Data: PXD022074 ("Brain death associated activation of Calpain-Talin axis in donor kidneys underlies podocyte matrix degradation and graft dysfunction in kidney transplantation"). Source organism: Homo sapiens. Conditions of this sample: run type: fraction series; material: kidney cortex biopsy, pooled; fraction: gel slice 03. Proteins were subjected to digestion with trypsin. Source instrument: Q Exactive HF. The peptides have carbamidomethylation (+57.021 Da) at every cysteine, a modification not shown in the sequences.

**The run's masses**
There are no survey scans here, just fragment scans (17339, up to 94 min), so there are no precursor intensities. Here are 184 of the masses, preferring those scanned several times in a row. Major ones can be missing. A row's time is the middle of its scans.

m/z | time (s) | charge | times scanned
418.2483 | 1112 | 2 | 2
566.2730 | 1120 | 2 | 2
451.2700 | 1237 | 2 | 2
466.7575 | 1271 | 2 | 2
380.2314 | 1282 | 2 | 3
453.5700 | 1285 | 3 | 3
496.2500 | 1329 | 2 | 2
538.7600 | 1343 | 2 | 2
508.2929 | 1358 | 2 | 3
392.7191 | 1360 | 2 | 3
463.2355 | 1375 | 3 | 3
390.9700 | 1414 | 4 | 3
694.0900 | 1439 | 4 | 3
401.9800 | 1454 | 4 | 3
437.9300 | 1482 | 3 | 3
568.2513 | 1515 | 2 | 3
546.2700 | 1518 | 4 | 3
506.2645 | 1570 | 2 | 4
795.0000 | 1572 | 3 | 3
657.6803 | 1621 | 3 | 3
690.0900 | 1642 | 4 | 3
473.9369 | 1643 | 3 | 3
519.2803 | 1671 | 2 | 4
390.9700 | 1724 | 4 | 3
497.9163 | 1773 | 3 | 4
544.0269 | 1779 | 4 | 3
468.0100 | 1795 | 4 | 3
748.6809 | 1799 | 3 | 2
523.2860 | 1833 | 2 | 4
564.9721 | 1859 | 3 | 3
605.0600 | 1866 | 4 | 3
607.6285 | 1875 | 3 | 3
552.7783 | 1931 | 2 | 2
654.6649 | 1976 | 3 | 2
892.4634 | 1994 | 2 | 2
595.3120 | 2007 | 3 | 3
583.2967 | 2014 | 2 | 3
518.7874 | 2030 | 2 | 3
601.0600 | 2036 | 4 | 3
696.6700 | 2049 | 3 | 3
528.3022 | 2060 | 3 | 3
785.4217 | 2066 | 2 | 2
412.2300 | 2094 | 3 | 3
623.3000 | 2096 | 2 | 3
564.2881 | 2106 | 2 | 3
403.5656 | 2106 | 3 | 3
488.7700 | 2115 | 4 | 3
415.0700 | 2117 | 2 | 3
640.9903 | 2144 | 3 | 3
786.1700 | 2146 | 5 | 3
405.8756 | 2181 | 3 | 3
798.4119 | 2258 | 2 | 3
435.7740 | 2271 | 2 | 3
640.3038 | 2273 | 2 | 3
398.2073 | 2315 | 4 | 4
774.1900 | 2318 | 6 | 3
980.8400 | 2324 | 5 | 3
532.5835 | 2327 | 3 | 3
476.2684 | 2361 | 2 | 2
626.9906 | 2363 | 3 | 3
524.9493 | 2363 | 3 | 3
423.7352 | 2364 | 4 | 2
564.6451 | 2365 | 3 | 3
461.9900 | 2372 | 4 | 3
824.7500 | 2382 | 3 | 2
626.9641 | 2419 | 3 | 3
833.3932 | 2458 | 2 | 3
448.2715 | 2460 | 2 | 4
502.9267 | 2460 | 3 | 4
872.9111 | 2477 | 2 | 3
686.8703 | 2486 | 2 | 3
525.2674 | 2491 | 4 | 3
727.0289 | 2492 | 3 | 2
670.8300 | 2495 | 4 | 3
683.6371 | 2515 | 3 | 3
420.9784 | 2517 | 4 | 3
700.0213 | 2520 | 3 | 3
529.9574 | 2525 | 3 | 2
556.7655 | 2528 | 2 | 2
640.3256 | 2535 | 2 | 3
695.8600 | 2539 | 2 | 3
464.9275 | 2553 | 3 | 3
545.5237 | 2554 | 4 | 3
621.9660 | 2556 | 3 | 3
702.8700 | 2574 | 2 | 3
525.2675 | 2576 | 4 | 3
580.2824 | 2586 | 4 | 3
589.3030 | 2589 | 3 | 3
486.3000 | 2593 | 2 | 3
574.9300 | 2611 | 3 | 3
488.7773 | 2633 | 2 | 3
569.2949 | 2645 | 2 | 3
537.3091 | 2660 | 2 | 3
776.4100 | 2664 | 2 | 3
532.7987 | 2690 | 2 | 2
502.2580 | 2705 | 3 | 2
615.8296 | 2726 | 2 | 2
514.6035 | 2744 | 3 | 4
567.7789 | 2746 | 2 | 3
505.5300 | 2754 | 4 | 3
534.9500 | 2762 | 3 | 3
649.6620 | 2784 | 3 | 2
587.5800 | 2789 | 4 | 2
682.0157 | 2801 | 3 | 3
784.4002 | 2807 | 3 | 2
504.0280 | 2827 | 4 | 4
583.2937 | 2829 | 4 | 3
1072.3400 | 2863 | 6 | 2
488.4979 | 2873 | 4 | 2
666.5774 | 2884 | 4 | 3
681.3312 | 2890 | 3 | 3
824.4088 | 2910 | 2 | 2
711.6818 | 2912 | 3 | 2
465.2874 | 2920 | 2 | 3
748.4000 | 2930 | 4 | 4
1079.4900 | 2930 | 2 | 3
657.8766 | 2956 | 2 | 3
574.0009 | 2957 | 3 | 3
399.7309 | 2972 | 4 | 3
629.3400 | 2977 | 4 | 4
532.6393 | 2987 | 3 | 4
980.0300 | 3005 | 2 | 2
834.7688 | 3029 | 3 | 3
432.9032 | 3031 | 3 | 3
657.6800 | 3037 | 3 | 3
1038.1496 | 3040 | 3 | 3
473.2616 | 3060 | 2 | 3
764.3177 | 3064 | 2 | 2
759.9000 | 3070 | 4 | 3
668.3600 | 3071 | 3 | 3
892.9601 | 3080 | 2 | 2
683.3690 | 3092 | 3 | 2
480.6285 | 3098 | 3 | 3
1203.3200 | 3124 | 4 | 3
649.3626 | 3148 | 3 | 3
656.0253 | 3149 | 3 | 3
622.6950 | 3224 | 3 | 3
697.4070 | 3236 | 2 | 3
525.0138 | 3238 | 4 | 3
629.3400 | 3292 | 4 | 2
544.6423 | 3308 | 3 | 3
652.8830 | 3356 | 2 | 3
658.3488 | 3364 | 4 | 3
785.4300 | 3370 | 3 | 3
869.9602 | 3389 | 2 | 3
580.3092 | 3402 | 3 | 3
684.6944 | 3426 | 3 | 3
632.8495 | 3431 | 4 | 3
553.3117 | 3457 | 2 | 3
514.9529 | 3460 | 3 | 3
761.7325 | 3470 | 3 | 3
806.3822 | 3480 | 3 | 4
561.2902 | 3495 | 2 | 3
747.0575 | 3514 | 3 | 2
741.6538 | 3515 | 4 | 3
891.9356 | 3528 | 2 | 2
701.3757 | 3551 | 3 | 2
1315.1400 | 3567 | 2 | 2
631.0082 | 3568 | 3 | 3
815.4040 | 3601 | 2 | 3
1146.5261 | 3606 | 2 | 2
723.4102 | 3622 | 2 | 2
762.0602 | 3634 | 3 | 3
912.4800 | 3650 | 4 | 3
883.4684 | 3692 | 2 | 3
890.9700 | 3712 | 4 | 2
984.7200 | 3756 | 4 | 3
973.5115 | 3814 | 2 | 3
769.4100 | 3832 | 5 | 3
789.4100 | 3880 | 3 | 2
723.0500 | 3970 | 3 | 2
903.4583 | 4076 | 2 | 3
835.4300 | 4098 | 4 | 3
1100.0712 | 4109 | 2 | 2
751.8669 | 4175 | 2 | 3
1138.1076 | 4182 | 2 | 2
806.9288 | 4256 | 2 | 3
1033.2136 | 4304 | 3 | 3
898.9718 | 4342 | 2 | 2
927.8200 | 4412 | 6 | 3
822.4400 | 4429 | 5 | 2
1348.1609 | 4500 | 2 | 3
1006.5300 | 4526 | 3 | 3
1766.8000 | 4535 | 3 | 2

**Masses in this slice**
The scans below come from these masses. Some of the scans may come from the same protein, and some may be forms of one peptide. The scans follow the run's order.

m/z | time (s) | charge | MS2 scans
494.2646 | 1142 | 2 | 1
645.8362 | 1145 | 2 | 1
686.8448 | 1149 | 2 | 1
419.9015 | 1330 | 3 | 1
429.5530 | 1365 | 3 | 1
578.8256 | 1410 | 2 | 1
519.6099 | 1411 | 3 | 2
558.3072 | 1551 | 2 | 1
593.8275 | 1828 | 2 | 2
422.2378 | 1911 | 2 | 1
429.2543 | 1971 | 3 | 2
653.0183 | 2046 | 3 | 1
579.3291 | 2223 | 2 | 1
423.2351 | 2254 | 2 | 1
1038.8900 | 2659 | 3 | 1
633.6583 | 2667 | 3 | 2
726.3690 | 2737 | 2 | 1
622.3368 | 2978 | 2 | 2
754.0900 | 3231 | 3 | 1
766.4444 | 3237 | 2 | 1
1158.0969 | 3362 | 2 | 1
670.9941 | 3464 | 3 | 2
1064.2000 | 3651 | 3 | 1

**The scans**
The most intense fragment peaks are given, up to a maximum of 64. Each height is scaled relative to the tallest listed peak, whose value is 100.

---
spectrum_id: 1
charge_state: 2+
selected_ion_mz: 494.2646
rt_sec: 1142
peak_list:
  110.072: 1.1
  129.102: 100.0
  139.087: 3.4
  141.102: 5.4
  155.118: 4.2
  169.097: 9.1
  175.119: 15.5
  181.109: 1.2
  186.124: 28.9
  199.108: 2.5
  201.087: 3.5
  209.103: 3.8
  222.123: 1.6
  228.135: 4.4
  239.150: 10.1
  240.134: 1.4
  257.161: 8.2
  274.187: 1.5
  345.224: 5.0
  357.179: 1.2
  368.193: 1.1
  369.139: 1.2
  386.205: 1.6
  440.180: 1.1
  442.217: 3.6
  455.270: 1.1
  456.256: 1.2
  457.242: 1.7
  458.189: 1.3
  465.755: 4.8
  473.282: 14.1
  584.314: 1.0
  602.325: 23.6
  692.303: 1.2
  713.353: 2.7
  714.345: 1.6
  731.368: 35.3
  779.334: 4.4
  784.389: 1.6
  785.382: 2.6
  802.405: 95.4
Annotated peaks: 175.119 (y1) | 274.187 (y2) | 345.224 (y3) | 473.282 (y4) | 602.325 (y5) | 731.368 (y6) | 802.405 (y7) | 465.755 (y8++) | 186.124 (b2) | 257.161 (b3) | 386.205 (b4) | 714.345 (b7) | 455.270 (y4-H2O) | 456.256 (y4-NH3) | 584.314 (y5-H2O) | 713.353 (y6-H2O) | 357.179 (y6-H2O++) | 784.389 (y7-H2O) | 785.382 (y7-NH3) | 457.242 (y8-NH3++) | 169.097 (b2-NH3) | 239.150 (b3-H2O) | 240.134 (b3-NH3) | 368.193 (b4-H2O) | 201.087 (AE internal) | 458.189 (AEEQ internal)
Assignment: GKAEEQAVR
Conf.: 99%
From: Plectin (PLEC, Q15149)

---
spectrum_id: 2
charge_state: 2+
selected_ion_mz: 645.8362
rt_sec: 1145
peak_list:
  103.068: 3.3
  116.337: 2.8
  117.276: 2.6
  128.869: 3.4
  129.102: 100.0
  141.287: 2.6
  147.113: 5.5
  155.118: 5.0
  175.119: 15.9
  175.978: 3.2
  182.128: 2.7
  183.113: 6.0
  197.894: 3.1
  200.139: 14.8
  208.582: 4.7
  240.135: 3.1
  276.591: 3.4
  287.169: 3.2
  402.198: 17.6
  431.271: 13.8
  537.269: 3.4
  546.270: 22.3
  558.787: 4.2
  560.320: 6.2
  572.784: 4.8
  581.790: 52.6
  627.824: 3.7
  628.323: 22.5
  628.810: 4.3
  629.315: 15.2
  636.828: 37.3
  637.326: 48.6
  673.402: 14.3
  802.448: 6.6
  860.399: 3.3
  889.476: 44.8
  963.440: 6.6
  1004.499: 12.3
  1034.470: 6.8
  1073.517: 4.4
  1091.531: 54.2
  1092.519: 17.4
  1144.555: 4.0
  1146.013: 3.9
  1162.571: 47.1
Annotated peaks: 147.113 (y1) | 431.271 (y3) | 560.320 (y4) | 673.402 (y5) | 802.448 (y6) | 889.476 (y7) | 1004.499 (y8) | 1091.531 (y9) | 546.270 (y9++) | 1162.571 (y10) | 581.790 (y10++) | 200.139 (b2) | 287.169 (b3) | 402.198 (b4) | 860.399 (b8) | 1144.555 (b10) | 572.784 (b10++) | 129.102 (y1-H2O) | 1073.517 (y9-H2O) | 537.269 (y9-H2O++) | 182.128 (b2-H2O) | 183.113 (b2-NH3) | 636.828 (parent-H2O++) | 637.326 (parent-NH3++)
Assignment: KASDSELERQK
Conf.: 99%
From: Plectin (PLEC, Q15149)

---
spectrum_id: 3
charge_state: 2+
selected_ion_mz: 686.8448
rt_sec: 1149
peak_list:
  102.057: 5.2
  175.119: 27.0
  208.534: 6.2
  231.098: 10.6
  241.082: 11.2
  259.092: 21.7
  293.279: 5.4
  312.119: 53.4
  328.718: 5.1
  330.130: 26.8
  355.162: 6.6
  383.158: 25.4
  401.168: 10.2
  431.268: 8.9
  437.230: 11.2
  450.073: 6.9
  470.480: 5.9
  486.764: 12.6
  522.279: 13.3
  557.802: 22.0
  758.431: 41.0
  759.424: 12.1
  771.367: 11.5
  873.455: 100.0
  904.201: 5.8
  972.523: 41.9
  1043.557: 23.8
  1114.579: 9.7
Annotated peaks: 175.119 (y1) | 431.268 (y3) | 758.431 (y6) | 873.455 (y7) | 437.230 (y7++) | 972.523 (y8) | 486.764 (y8++) | 1043.557 (y9) | 522.279 (y9++) | 557.802 (y10++) | 259.092 (b2) | 330.130 (b3) | 401.168 (b4) | 241.082 (b2-H2O) | 312.119 (b3-H2O) | 383.158 (b4-H2O) | 231.098 (a2)
Assignment: EEAAVDAQQQKR
Conf.: 99%
From: Plectin (PLEC, Q15149)

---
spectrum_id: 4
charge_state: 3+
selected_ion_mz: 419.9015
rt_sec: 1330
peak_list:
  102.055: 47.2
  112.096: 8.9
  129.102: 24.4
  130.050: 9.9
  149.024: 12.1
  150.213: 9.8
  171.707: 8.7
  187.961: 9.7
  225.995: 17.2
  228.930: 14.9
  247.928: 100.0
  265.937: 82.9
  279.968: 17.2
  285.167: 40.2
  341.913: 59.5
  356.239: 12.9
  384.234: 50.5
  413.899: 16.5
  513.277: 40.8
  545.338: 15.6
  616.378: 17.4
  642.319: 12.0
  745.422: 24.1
Annotated peaks: 545.338 (y4) | 616.378 (y5) | 745.422 (y6) | 285.167 (b2) | 384.234 (b3) | 513.277 (b4) | 642.319 (b5) | 129.102 (y1-H2O) | 356.239 (a3) | 413.899 (parent-H2O+++) | 102.055 (imm. E)
Assignment: RQVEEAERLK
Conf.: 99%
From: Plectin (PLEC, Q15149)

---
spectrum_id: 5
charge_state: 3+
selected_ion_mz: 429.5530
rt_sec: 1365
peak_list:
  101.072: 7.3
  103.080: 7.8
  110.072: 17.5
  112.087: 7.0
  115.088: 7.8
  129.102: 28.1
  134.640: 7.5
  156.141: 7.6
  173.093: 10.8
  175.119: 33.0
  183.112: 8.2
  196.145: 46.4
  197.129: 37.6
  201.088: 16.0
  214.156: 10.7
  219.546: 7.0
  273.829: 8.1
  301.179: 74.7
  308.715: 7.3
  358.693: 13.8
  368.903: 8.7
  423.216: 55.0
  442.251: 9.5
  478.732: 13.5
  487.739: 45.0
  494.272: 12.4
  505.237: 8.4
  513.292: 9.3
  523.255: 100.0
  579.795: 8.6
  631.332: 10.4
Annotated peaks: 175.119 (y1) | 301.179 (y5++) | 358.693 (y6++) | 423.216 (y7++) | 487.739 (y8++) | 523.255 (y9++) | 579.795 (y10++) | 442.251 (y3-NH3) | 513.292 (y4-NH3) | 478.732 (y8-H2O++) | 101.072 (a1) | 214.156 (a2) | 173.093 (AE-CO internal) | 201.088 (AE internal) | 112.087 (imm. R-NH3)
Assignment: QLAEEDAARQR
Conf.: 99%
From: Plectin (PLEC, Q15149)

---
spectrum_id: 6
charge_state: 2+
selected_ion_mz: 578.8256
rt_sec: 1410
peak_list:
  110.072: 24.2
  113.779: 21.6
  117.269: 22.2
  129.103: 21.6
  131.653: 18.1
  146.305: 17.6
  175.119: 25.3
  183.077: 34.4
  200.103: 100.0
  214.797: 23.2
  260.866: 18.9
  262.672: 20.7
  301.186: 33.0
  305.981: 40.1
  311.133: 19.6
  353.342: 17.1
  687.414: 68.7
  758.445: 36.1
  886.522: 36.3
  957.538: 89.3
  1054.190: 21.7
Annotated peaks: 175.119 (y1) | 687.414 (y6) | 758.445 (y7) | 886.522 (y8) | 957.538 (y9) | 200.103 (b2) | 183.077 (b2-NH3)
Assignment: AQAQAAAEKLR
Conf.: 99%
From: Plectin (PLEC, Q15149)

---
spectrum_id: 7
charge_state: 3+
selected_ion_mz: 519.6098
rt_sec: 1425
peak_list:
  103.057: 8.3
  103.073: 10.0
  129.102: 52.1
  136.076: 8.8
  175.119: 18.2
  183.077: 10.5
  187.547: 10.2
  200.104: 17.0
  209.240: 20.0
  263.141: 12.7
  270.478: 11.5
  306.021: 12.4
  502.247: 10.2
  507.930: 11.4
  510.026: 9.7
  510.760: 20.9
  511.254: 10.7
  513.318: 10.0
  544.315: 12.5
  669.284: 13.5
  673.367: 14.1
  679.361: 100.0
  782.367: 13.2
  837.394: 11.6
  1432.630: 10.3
Annotated peaks: 175.119 (y1) | 544.315 (y4) | 673.367 (y5) | 679.361 (y11++) | 200.104 (b2) | 183.077 (b2-NH3)
Assignment: AQAEREAKELQQR
Conf.: 90%
From: Plectin (PLEC, Q15149)

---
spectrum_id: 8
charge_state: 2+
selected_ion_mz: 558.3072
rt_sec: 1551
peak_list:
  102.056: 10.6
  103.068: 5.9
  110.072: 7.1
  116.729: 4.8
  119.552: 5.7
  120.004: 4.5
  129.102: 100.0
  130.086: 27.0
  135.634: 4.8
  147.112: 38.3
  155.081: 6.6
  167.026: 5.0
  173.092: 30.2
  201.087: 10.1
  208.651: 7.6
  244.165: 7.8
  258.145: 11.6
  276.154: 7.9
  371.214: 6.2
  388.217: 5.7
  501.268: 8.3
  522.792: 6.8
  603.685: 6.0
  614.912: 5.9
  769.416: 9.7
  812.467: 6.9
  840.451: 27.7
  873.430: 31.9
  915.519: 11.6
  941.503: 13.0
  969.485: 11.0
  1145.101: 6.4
Annotated peaks: 147.112 (y1) | 276.154 (y2) | 915.519 (y8) | 522.792 (y9++) | 201.087 (b2) | 769.416 (b7) | 840.451 (b8) | 969.485 (b9) | 129.102 (y1-H2O) | 130.086 (y1-NH3) | 258.145 (y2-H2O) | 173.092 (a2) | 941.503 (a9) | 102.056 (imm. E)
Assignment: AEAERVLAEK
Conf.: 99%
From: Plectin (PLEC, Q15149)

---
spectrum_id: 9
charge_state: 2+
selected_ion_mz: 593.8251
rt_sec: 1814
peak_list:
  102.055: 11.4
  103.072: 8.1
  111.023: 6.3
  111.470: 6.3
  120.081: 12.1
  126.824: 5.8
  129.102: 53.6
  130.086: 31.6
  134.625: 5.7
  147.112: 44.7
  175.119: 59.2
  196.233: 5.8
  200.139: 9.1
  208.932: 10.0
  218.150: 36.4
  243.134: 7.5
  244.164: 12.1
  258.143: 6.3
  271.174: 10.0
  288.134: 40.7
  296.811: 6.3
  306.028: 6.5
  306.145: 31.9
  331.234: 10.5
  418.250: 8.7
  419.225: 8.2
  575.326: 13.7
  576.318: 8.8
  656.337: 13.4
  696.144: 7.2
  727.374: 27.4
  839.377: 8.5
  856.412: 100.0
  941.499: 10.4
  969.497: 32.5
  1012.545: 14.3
Annotated peaks: 147.112 (y1) | 218.150 (y2) | 331.234 (y3) | 656.337 (b5) | 727.374 (b6) | 856.412 (b7) | 969.497 (b8) | 129.102 (y1-H2O) | 130.086 (y1-NH3) | 200.139 (y2-H2O) | 1012.545 (y9-H2O) | 839.377 (b7-NH3) | 941.499 (a8) | 243.134 (EL internal) | 102.055 (imm. E)
Assignment: RQELEAELAK
Conf.: 99%
From: Plectin (PLEC, Q15149)

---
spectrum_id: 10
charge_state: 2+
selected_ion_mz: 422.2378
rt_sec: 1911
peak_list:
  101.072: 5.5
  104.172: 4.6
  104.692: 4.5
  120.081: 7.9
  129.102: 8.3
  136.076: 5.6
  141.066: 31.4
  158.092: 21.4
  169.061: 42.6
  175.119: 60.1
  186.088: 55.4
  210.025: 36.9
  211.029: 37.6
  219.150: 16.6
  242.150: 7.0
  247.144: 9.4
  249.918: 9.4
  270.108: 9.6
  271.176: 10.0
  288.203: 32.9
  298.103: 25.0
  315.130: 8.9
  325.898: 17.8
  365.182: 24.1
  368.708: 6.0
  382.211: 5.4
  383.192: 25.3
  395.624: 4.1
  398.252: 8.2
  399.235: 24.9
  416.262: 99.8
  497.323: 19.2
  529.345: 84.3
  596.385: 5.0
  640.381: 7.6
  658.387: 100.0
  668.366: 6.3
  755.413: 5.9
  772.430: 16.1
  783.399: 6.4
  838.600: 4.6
Annotated peaks: 175.119 (y1) | 288.203 (y2) | 416.262 (y3) | 529.345 (y4) | 658.387 (y5) | 772.430 (y6) | 186.088 (b2) | 315.130 (b3) | 271.176 (y2-NH3) | 398.252 (y3-H2O) | 399.235 (y3-NH3) | 640.381 (y5-H2O) | 169.061 (b2-NH3) | 298.103 (b3-NH3) | 158.092 (a2) | 242.150 (LQ internal) | 101.072 (imm. Q)
Assignment: ANELQLR
Conf.: 99%
From: Plectin (PLEC, Q15149)

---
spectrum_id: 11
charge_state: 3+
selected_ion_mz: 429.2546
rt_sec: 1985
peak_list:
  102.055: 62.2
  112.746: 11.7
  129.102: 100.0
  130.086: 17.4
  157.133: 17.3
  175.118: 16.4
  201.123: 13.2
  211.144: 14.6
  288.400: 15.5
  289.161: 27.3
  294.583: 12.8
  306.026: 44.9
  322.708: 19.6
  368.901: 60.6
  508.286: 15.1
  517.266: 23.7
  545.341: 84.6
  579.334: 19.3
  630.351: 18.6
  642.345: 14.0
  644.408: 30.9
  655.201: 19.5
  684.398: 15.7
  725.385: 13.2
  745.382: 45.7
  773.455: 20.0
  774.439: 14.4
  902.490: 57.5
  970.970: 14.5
Annotated peaks: 545.341 (y4) | 644.408 (y5) | 322.708 (y5++) | 773.455 (y6) | 902.490 (y7) | 508.286 (y8++) | 579.334 (y10++) | 642.345 (b6) | 129.102 (y1-H2O) | 130.086 (y1-NH3) | 102.055 (imm. E)
Assignment: KAALEEVERLK
Conf.: 99%
From: Plectin (PLEC, Q15149)

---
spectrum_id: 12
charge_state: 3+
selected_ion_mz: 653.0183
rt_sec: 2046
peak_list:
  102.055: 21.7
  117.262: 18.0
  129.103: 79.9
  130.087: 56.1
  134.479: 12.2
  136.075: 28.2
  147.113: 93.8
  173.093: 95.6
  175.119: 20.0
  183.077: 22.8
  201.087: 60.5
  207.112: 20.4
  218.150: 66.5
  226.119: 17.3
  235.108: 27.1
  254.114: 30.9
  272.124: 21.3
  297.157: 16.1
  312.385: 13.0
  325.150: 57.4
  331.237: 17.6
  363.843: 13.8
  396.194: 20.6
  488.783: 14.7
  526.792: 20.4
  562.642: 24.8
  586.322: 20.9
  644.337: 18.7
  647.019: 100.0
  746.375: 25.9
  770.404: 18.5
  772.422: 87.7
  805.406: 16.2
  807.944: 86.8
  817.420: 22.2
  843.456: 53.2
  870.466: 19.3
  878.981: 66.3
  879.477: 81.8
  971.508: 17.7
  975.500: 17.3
Relative to scan 9, this peptide measures about 770.40 Da heavier. The peaks in common include that scan's y1, y2 and y3.
Annotated peaks: 147.113 (y1) | 218.150 (y2) | 331.237 (y3) | 772.422 (y13++) | 807.944 (y14++) | 843.456 (y15++) | 562.642 (y15+++) | 878.981 (y16++) | 586.322 (y16+++) | 201.087 (b2) | 272.124 (b3) | 129.103 (y1-H2O) | 130.087 (y1-NH3) | 183.077 (b2-H2O) | 254.114 (b3-H2O) | 325.150 (b4-H2O) | 396.194 (b5-H2O) | 805.406 (b15-NH3++) | 102.055 (a1) | 173.093 (a2) | 647.019 (parent-H2O+++) | 879.477 (y16++ iso1)
Assignment: EAAAATQKRQELEAELAK
Conf.: 90%
From: Plectin (PLEC, Q15149)

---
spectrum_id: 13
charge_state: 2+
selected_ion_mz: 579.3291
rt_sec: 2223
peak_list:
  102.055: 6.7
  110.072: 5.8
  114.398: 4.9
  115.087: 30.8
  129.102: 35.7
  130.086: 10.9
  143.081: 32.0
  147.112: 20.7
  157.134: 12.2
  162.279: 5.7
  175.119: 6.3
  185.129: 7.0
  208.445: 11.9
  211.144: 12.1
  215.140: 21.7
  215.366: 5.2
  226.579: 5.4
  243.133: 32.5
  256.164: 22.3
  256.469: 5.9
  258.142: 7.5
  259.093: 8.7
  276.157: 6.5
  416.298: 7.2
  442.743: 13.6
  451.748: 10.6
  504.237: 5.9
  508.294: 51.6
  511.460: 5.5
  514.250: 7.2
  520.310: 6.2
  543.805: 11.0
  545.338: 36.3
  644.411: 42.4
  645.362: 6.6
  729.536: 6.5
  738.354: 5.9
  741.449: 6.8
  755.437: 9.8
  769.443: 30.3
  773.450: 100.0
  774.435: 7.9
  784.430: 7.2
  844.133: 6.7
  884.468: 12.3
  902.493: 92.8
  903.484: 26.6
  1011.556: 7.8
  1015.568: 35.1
Relative to scan 11, the neutral mass is about 128.10 Da lighter. The peaks in common include that scan's y4, y5, y6, y7 and y8++. Shifted by that mass: that scan's b6 to 514.250 (b5 here).
Annotated peaks: 147.112 (y1) | 416.298 (y3) | 545.338 (y4) | 644.411 (y5) | 773.450 (y6) | 902.493 (y7) | 451.748 (y7++) | 1015.568 (y8) | 508.294 (y8++) | 543.805 (y9++) | 143.081 (b2) | 256.164 (b3) | 514.250 (b5) | 1011.556 (b9) | 129.102 (y1-H2O) | 130.086 (y1-NH3) | 755.437 (y6-H2O) | 884.468 (y7-H2O) | 442.743 (y7-H2O++) | 115.087 (a2) | 157.134 (AL-CO internal) | 185.129 (AL internal) | 215.140 (LE-CO internal) | 243.133 (LE internal) | 259.093 (EE internal) | 102.055 (imm. E)
Assignment: AALEEVERLK
Conf.: 99%
From: Plectin (PLEC, Q15149)

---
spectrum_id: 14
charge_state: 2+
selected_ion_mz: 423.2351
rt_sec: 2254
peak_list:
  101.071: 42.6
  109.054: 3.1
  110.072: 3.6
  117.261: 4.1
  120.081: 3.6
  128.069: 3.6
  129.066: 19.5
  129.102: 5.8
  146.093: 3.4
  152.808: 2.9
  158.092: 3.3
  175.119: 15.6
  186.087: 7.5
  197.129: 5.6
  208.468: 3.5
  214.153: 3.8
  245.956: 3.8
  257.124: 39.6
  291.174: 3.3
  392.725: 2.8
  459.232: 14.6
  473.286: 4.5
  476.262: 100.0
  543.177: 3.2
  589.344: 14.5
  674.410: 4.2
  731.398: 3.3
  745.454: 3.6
Annotated peaks: 175.119 (y1) | 476.262 (y4) | 589.344 (y5) | 129.066 (b2) | 257.124 (b3) | 158.092 (y1-NH3) | 459.232 (y4-NH3) | 101.071 (a2) | 186.087 (GQ internal) | 120.081 (imm. F)
Assignment: AGQIPGFR
Conf.: 95%
From: Extracellular calcium-sensing receptor (CASR, P41180)

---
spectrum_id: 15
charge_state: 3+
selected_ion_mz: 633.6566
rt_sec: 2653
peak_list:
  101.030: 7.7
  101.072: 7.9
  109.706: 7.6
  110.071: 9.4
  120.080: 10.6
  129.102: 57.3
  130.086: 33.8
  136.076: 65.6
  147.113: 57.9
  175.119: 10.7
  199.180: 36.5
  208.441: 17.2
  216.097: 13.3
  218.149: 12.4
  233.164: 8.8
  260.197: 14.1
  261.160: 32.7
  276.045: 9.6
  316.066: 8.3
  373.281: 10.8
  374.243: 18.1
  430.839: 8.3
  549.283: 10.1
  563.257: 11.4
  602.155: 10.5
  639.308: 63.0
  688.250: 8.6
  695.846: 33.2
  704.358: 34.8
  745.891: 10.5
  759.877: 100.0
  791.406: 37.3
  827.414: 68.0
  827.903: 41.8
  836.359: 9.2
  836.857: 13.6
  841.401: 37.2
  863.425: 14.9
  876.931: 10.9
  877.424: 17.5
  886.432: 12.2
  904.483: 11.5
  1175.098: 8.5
Annotated peaks: 147.113 (y1) | 218.149 (y2) | 563.257 (b5) | 836.359 (b7) | 639.308 (b11++) | 695.846 (b12++) | 759.877 (b13++) | 841.401 (b14++) | 876.931 (b15++) | 129.102 (y1-H2O) | 130.086 (y1-NH3) | 877.424 (y14-NH3++) | 101.072 (a2) | 136.076 (imm. Y)
Assignment: GAYRDCLGRLDLQYAK
Conf.: 90%
From: Plectin (PLEC, Q15149)

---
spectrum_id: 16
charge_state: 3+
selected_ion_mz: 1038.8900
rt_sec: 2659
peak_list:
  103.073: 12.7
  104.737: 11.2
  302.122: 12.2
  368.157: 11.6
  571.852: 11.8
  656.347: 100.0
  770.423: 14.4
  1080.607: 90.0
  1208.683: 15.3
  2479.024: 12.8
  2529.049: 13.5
Annotated peaks: 656.347 (y5) | 1080.607 (y9) | 1208.683 (y10)
Assignment: QKQQQPLALTQQEQQQQPLTLPQQQR as its M+1 isotope
Conf.: 50%
From: Extracellular calcium-sensing receptor (CASR, P41180), if the peptide is right

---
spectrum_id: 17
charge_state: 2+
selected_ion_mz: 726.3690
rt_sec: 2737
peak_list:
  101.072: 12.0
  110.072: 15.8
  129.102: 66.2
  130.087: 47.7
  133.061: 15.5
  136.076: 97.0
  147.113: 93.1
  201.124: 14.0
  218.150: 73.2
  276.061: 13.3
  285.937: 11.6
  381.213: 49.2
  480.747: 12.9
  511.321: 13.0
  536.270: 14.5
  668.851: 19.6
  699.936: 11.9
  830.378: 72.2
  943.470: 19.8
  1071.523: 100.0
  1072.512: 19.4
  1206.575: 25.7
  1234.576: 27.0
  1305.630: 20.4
Against scan 15, the neutral mass is about 447.22 Da lighter. Recurring here: that scan's y1 and y2. Shifted by that mass, divided by the ion's charge: that scan's b13++ to 536.270 (b9++ here).
Annotated peaks: 147.113 (y1) | 218.150 (y2) | 381.213 (y3) | 668.851 (y11++) | 276.061 (b2) | 830.378 (b7) | 943.470 (b8) | 1071.523 (b9) | 536.270 (b9++) | 1234.576 (b10) | 1305.630 (b11) | 129.102 (y1-H2O) | 130.087 (y1-NH3) | 201.124 (y2-NH3) | 101.072 (imm. Q) | 136.076 (imm. Y)
Assignment: DCLGRLDLQYAK
Conf.: 99%
From: Plectin (PLEC, Q15149)

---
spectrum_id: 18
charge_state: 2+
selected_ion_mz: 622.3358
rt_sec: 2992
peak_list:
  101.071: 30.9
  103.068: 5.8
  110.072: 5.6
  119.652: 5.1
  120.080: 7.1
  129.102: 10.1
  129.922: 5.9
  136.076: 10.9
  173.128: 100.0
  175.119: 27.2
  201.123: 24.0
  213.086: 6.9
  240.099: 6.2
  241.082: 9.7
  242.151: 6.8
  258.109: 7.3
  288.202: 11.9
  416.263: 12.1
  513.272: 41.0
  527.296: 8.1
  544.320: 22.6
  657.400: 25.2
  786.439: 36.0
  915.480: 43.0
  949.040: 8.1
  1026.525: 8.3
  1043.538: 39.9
Annotated peaks: 175.119 (y1) | 288.202 (y2) | 416.263 (y3) | 544.320 (y4) | 657.400 (y5) | 786.439 (y6) | 915.480 (y7) | 1043.538 (y8) | 201.123 (b2) | 527.296 (y4-NH3) | 1026.525 (y8-NH3) | 513.272 (y8-H2O++) | 173.128 (a2) | 240.099 (QE-H2O internal) | 242.151 (IQ internal) | 258.109 (QE internal) | 101.071 (imm. Q)
Assignment: SIQEELQQLR
Conf.: 99%
From: Plectin (PLEC, Q15149)

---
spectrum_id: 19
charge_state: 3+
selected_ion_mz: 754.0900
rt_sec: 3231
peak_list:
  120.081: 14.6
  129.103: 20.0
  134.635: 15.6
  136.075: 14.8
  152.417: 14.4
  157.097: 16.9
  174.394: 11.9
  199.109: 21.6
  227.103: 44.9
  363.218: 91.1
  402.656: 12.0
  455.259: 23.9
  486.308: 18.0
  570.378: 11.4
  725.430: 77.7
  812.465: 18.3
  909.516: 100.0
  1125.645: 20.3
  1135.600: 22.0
Annotated peaks: 486.308 (y4) | 725.430 (y7) | 363.218 (y7++) | 812.465 (y8) | 909.516 (y9) | 455.259 (y9++) | 1135.600 (y11) | 1125.645 (b11) | 199.109 (PT internal) | 227.103 (PE internal)
Assignment: LSAEAEKVLALPEPSPAAPTLR
Conf.: 60%
From: Plectin (PLEC, Q15149), if the peptide is right

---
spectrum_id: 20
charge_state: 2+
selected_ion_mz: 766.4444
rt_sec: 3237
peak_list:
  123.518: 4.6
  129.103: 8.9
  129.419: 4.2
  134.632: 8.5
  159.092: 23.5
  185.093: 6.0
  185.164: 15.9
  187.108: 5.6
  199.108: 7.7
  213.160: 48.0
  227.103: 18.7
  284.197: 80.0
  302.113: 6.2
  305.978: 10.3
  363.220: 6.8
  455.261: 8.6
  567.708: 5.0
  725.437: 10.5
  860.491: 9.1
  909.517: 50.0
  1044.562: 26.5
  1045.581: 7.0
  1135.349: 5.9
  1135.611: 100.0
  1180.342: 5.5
Annotated peaks: 725.437 (y7) | 363.220 (y7++) | 909.517 (y9) | 455.261 (y9++) | 1135.611 (y11) | 213.160 (b2) | 284.197 (b3) | 185.164 (a2) | 185.093 (PS internal) | 199.108 (PT internal) | 227.103 (PE internal)
Assignment: VLALPEPSPAAPTLR
Conf.: 90%
From: Plectin (PLEC, Q15149)

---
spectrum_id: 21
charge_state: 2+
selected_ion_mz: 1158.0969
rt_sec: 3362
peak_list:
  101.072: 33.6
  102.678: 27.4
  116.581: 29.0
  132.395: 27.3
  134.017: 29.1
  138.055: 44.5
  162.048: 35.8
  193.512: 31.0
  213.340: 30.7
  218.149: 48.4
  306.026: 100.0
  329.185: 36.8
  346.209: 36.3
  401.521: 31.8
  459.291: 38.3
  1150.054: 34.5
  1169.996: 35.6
Annotated peaks: 218.149 (y2) | 346.209 (y3) | 459.291 (y4) | 329.185 (b3) | 101.072 (imm. Q)
Assignment: SIQEELQQLRQSSEAEIQAK
Conf.: 60%
From: Plectin (PLEC, Q15149), if the peptide is right

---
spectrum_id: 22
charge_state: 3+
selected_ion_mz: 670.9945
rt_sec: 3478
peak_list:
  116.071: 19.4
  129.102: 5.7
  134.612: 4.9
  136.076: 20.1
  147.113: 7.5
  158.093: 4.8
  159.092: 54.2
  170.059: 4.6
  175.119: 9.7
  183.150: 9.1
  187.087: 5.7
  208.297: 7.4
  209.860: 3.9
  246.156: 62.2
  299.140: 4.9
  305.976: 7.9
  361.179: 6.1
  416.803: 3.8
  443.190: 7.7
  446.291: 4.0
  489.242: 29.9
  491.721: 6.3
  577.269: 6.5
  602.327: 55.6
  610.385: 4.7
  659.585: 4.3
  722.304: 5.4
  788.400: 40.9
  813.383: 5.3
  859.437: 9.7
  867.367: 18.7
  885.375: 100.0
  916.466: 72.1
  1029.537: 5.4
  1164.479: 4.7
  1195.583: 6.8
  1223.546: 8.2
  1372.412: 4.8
Annotated peaks: 175.119 (y1) | 246.156 (y2) | 361.179 (y3) | 489.242 (y4) | 602.327 (y5) | 788.400 (y6) | 859.437 (y7) | 916.466 (y8) | 1029.537 (y9) | 885.375 (b7) | 443.190 (b7++) | 491.721 (b8++) | 1223.546 (b11) | 158.093 (y1-NH3) | 867.367 (b7-H2O) | 299.140 (a2) | 136.076 (imm. Y) | 159.092 (imm. W)
Assignment: YYRESADPLGAWLQDAR
Conf.: 99%
From: Plectin (PLEC, Q15149)

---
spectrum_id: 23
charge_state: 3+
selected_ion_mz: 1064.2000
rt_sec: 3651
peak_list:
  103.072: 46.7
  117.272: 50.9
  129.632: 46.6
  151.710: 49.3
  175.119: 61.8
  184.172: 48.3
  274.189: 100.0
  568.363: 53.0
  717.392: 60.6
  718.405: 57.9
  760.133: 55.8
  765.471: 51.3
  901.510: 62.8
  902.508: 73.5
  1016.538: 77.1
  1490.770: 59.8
Annotated peaks: 175.119 (y1) | 274.189 (y2) | 717.392 (y6) | 901.510 (y8) | 1016.538 (y9) | 902.508 (y8 iso1)
Assignment: IVTKLQM(ox)EAGLCEEQLNQADALLQSDVR as its M+2 isotope
Conf.: 20%
Competing matches: IVTKLQM(ox)EAGLCEEQLN(deam)QADALLQSDVR as its M+1 isotope 20%; IVTKLQM(ox)EAGLCEEQ(deam)LNQADALLQSDVR as its M+1 isotope 5%; IVTKLQM(ox)EAGLCEEQLNQ(deam)ADALLQSDVR as its M+1 isotope 5%
Deamidation and a 13C precursor both add about 1 Da.
From: Plectin (PLEC, Q15149), if the peptide is right

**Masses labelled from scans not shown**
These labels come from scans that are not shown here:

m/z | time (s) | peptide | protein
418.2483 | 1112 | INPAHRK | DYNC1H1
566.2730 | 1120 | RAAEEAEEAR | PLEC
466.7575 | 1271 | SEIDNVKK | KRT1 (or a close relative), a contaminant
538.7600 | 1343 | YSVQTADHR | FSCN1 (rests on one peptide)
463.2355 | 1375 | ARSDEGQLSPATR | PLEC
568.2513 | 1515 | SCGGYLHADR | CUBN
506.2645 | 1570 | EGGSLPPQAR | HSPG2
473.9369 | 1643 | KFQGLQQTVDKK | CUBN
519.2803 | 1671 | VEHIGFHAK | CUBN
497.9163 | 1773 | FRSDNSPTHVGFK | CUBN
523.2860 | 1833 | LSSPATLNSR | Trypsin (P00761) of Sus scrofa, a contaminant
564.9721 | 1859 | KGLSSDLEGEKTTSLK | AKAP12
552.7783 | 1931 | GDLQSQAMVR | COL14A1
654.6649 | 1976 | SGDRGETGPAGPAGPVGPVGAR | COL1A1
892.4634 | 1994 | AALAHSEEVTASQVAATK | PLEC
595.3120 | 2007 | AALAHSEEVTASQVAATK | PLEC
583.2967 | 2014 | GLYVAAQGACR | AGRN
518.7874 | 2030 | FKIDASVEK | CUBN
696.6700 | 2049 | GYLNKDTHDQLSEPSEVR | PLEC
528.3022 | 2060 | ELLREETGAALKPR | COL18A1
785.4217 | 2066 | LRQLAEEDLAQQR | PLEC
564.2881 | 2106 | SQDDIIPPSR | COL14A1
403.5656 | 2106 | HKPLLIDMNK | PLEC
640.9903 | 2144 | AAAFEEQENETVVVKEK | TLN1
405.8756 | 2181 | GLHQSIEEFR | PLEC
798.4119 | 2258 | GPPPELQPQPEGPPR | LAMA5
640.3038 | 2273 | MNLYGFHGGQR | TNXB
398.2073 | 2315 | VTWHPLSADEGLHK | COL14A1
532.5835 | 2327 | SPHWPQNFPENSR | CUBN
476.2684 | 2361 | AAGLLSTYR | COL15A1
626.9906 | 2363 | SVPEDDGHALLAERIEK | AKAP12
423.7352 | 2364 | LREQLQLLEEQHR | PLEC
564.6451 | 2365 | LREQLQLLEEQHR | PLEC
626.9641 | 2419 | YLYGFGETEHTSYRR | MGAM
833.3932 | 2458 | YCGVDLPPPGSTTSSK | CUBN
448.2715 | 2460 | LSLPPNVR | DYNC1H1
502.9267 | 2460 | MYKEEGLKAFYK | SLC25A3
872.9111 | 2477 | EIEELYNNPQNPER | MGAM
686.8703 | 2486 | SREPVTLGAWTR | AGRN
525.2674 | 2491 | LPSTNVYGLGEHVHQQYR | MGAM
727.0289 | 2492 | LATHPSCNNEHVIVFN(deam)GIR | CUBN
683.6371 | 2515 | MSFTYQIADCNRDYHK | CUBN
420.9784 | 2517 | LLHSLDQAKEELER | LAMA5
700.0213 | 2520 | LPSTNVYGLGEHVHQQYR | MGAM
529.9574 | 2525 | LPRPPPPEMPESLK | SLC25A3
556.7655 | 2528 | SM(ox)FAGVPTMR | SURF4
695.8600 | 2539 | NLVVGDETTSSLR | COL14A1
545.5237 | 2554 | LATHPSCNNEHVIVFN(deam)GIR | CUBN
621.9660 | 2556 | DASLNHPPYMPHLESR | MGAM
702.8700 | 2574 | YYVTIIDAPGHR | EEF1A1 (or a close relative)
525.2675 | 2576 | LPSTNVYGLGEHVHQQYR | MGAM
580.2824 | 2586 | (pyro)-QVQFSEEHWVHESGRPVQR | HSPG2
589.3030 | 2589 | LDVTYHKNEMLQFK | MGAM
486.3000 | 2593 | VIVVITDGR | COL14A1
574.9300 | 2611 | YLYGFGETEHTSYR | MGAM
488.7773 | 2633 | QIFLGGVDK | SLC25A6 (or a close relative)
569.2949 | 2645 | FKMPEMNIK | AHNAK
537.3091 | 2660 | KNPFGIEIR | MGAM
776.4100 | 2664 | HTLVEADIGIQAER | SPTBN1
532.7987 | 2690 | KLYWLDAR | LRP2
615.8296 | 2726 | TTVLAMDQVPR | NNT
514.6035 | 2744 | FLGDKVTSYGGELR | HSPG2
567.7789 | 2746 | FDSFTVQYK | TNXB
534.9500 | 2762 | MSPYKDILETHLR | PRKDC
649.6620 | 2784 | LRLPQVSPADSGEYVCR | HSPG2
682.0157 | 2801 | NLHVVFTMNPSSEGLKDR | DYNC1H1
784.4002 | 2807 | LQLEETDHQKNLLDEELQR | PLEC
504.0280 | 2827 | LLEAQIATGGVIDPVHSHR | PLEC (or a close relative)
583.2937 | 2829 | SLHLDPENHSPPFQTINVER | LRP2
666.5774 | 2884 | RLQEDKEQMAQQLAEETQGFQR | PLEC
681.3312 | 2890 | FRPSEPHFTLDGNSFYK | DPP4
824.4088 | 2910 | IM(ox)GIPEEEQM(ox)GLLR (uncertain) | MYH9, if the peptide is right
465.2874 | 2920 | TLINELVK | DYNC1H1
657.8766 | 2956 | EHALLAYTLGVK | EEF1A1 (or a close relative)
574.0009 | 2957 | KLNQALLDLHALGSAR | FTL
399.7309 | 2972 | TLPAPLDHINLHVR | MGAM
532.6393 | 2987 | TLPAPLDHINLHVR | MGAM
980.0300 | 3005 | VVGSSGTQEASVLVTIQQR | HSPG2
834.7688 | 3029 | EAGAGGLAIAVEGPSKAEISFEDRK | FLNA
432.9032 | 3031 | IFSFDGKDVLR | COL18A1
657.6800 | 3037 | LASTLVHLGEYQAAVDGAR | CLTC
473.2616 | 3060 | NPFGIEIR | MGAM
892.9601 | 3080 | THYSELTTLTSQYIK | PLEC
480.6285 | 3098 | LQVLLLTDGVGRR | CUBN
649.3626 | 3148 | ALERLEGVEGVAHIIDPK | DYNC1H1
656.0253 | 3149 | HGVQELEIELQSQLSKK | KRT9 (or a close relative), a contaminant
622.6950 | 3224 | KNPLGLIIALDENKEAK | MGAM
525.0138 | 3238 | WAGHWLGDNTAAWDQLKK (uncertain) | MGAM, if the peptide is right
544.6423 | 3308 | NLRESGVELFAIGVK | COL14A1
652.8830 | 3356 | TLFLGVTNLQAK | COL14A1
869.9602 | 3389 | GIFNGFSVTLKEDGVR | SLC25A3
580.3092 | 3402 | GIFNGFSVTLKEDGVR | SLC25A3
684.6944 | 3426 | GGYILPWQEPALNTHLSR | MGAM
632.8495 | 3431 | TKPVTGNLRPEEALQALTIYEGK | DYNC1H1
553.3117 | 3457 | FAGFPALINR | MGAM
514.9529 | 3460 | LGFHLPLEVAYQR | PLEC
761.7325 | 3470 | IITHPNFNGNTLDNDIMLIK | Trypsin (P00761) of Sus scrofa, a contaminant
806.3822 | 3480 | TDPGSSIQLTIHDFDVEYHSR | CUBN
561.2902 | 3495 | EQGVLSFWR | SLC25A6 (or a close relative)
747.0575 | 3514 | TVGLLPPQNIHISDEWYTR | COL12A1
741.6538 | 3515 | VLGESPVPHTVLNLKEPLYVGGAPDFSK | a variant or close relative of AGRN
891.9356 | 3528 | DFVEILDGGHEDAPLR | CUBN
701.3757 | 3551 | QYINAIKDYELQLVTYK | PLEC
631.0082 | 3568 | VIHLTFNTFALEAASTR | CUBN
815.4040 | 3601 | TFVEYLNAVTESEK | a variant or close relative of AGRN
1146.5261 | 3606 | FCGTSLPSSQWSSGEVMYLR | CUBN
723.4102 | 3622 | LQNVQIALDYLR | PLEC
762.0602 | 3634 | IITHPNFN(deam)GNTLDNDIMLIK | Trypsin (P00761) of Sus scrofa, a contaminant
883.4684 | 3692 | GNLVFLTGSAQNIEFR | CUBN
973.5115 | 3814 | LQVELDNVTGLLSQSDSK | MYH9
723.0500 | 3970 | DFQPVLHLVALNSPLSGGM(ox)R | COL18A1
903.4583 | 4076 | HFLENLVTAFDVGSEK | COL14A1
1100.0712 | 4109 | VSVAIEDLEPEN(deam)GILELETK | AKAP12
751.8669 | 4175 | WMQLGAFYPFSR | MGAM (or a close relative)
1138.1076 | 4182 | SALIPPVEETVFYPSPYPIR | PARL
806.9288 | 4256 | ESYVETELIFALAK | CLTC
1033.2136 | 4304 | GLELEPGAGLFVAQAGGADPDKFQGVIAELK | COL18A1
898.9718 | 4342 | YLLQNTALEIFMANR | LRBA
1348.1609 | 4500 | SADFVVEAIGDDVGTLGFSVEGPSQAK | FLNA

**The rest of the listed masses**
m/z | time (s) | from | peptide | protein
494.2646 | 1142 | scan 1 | GKAEEQAVR | PLEC
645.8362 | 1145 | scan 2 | KASDSELERQK | PLEC
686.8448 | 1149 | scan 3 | EEAAVDAQQQKR | PLEC
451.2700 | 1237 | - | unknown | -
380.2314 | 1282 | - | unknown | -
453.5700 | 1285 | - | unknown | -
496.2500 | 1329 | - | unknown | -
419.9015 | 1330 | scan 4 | RQVEEAERLK | PLEC
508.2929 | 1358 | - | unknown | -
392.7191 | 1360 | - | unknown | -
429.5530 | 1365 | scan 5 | QLAEEDAARQR | PLEC
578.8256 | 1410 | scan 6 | AQAQAAAEKLR | PLEC
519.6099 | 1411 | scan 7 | AQAEREAKELQQR | PLEC
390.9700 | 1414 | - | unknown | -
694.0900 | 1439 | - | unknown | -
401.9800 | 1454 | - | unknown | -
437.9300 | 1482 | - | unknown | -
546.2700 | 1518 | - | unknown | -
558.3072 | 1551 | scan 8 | AEAERVLAEK | PLEC
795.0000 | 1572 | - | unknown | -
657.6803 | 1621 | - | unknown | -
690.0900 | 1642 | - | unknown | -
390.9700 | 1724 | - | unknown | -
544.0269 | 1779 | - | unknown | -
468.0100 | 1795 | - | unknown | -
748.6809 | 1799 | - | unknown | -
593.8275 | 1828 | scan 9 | RQELEAELAK | PLEC
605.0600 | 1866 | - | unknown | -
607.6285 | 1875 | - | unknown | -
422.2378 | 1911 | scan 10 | ANELQLR | PLEC
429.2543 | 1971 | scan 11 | KAALEEVERLK | PLEC
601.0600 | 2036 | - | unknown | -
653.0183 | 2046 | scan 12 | EAAAATQKRQELEAELAK | PLEC
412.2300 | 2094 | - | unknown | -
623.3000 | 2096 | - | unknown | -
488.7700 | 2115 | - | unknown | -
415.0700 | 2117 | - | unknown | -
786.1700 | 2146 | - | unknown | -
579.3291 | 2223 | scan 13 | AALEEVERLK | PLEC
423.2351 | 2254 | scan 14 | AGQIPGFR | CASR
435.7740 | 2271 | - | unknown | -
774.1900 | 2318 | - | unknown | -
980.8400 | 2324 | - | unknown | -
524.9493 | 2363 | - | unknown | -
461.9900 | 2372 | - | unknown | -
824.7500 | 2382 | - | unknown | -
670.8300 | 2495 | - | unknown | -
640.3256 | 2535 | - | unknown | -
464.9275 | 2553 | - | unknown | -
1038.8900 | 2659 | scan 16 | QKQQQPLALTQQEQQQQPLTLPQQQR as its M+1 isotope (uncertain) | CASR, if the peptide is right
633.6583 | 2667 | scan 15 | GAYRDCLGRLDLQYAK | PLEC
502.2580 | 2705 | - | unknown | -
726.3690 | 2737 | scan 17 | DCLGRLDLQYAK | PLEC
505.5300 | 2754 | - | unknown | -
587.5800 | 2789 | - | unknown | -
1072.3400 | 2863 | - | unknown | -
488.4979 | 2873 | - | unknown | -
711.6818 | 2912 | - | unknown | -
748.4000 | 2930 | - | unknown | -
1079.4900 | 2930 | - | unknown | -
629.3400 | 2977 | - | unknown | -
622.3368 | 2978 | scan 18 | SIQEELQQLR | PLEC
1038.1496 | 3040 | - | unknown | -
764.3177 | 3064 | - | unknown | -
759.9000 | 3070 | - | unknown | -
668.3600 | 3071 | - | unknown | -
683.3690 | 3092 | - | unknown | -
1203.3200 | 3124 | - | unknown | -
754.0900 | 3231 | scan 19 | LSAEAEKVLALPEPSPAAPTLR (uncertain) | PLEC, if the peptide is right
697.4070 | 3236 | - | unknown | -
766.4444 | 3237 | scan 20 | VLALPEPSPAAPTLR | PLEC
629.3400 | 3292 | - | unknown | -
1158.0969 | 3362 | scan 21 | SIQEELQQLRQSSEAEIQAK (uncertain) | PLEC, if the peptide is right
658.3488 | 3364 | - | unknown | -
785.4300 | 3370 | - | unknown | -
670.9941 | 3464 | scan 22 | YYRESADPLGAWLQDAR | PLEC
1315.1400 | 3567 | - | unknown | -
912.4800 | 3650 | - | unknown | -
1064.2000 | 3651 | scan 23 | IVTKLQM(ox)EAGLCEEQLNQADALLQSDVR as its M+2 isotope (only a guess) | PLEC, if the peptide is right
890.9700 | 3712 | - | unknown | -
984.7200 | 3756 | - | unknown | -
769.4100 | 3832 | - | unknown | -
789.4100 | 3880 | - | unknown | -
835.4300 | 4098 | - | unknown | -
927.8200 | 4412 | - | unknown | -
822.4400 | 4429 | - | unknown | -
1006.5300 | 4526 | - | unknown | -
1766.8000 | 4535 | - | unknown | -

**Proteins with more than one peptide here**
- Scans 1, 2, 3, 4, 5, 6, 7, 8, 9, 10, 11, 12, 13, 15, 17, 18, 20 and 22: 18 peptides of Plectin (PLEC, Q15149). These scans cover residues 411-417, 725-740, 1187-1201, 1348-1364, 1521-1533, 1542-1563, 1814-1822, 1879-1896, 1955-1975, 2037-2047, 2142-2152, 2246-2255 and 2266-2276 of its 4684 residues. Scans 19, 21 and 23 may belong here too.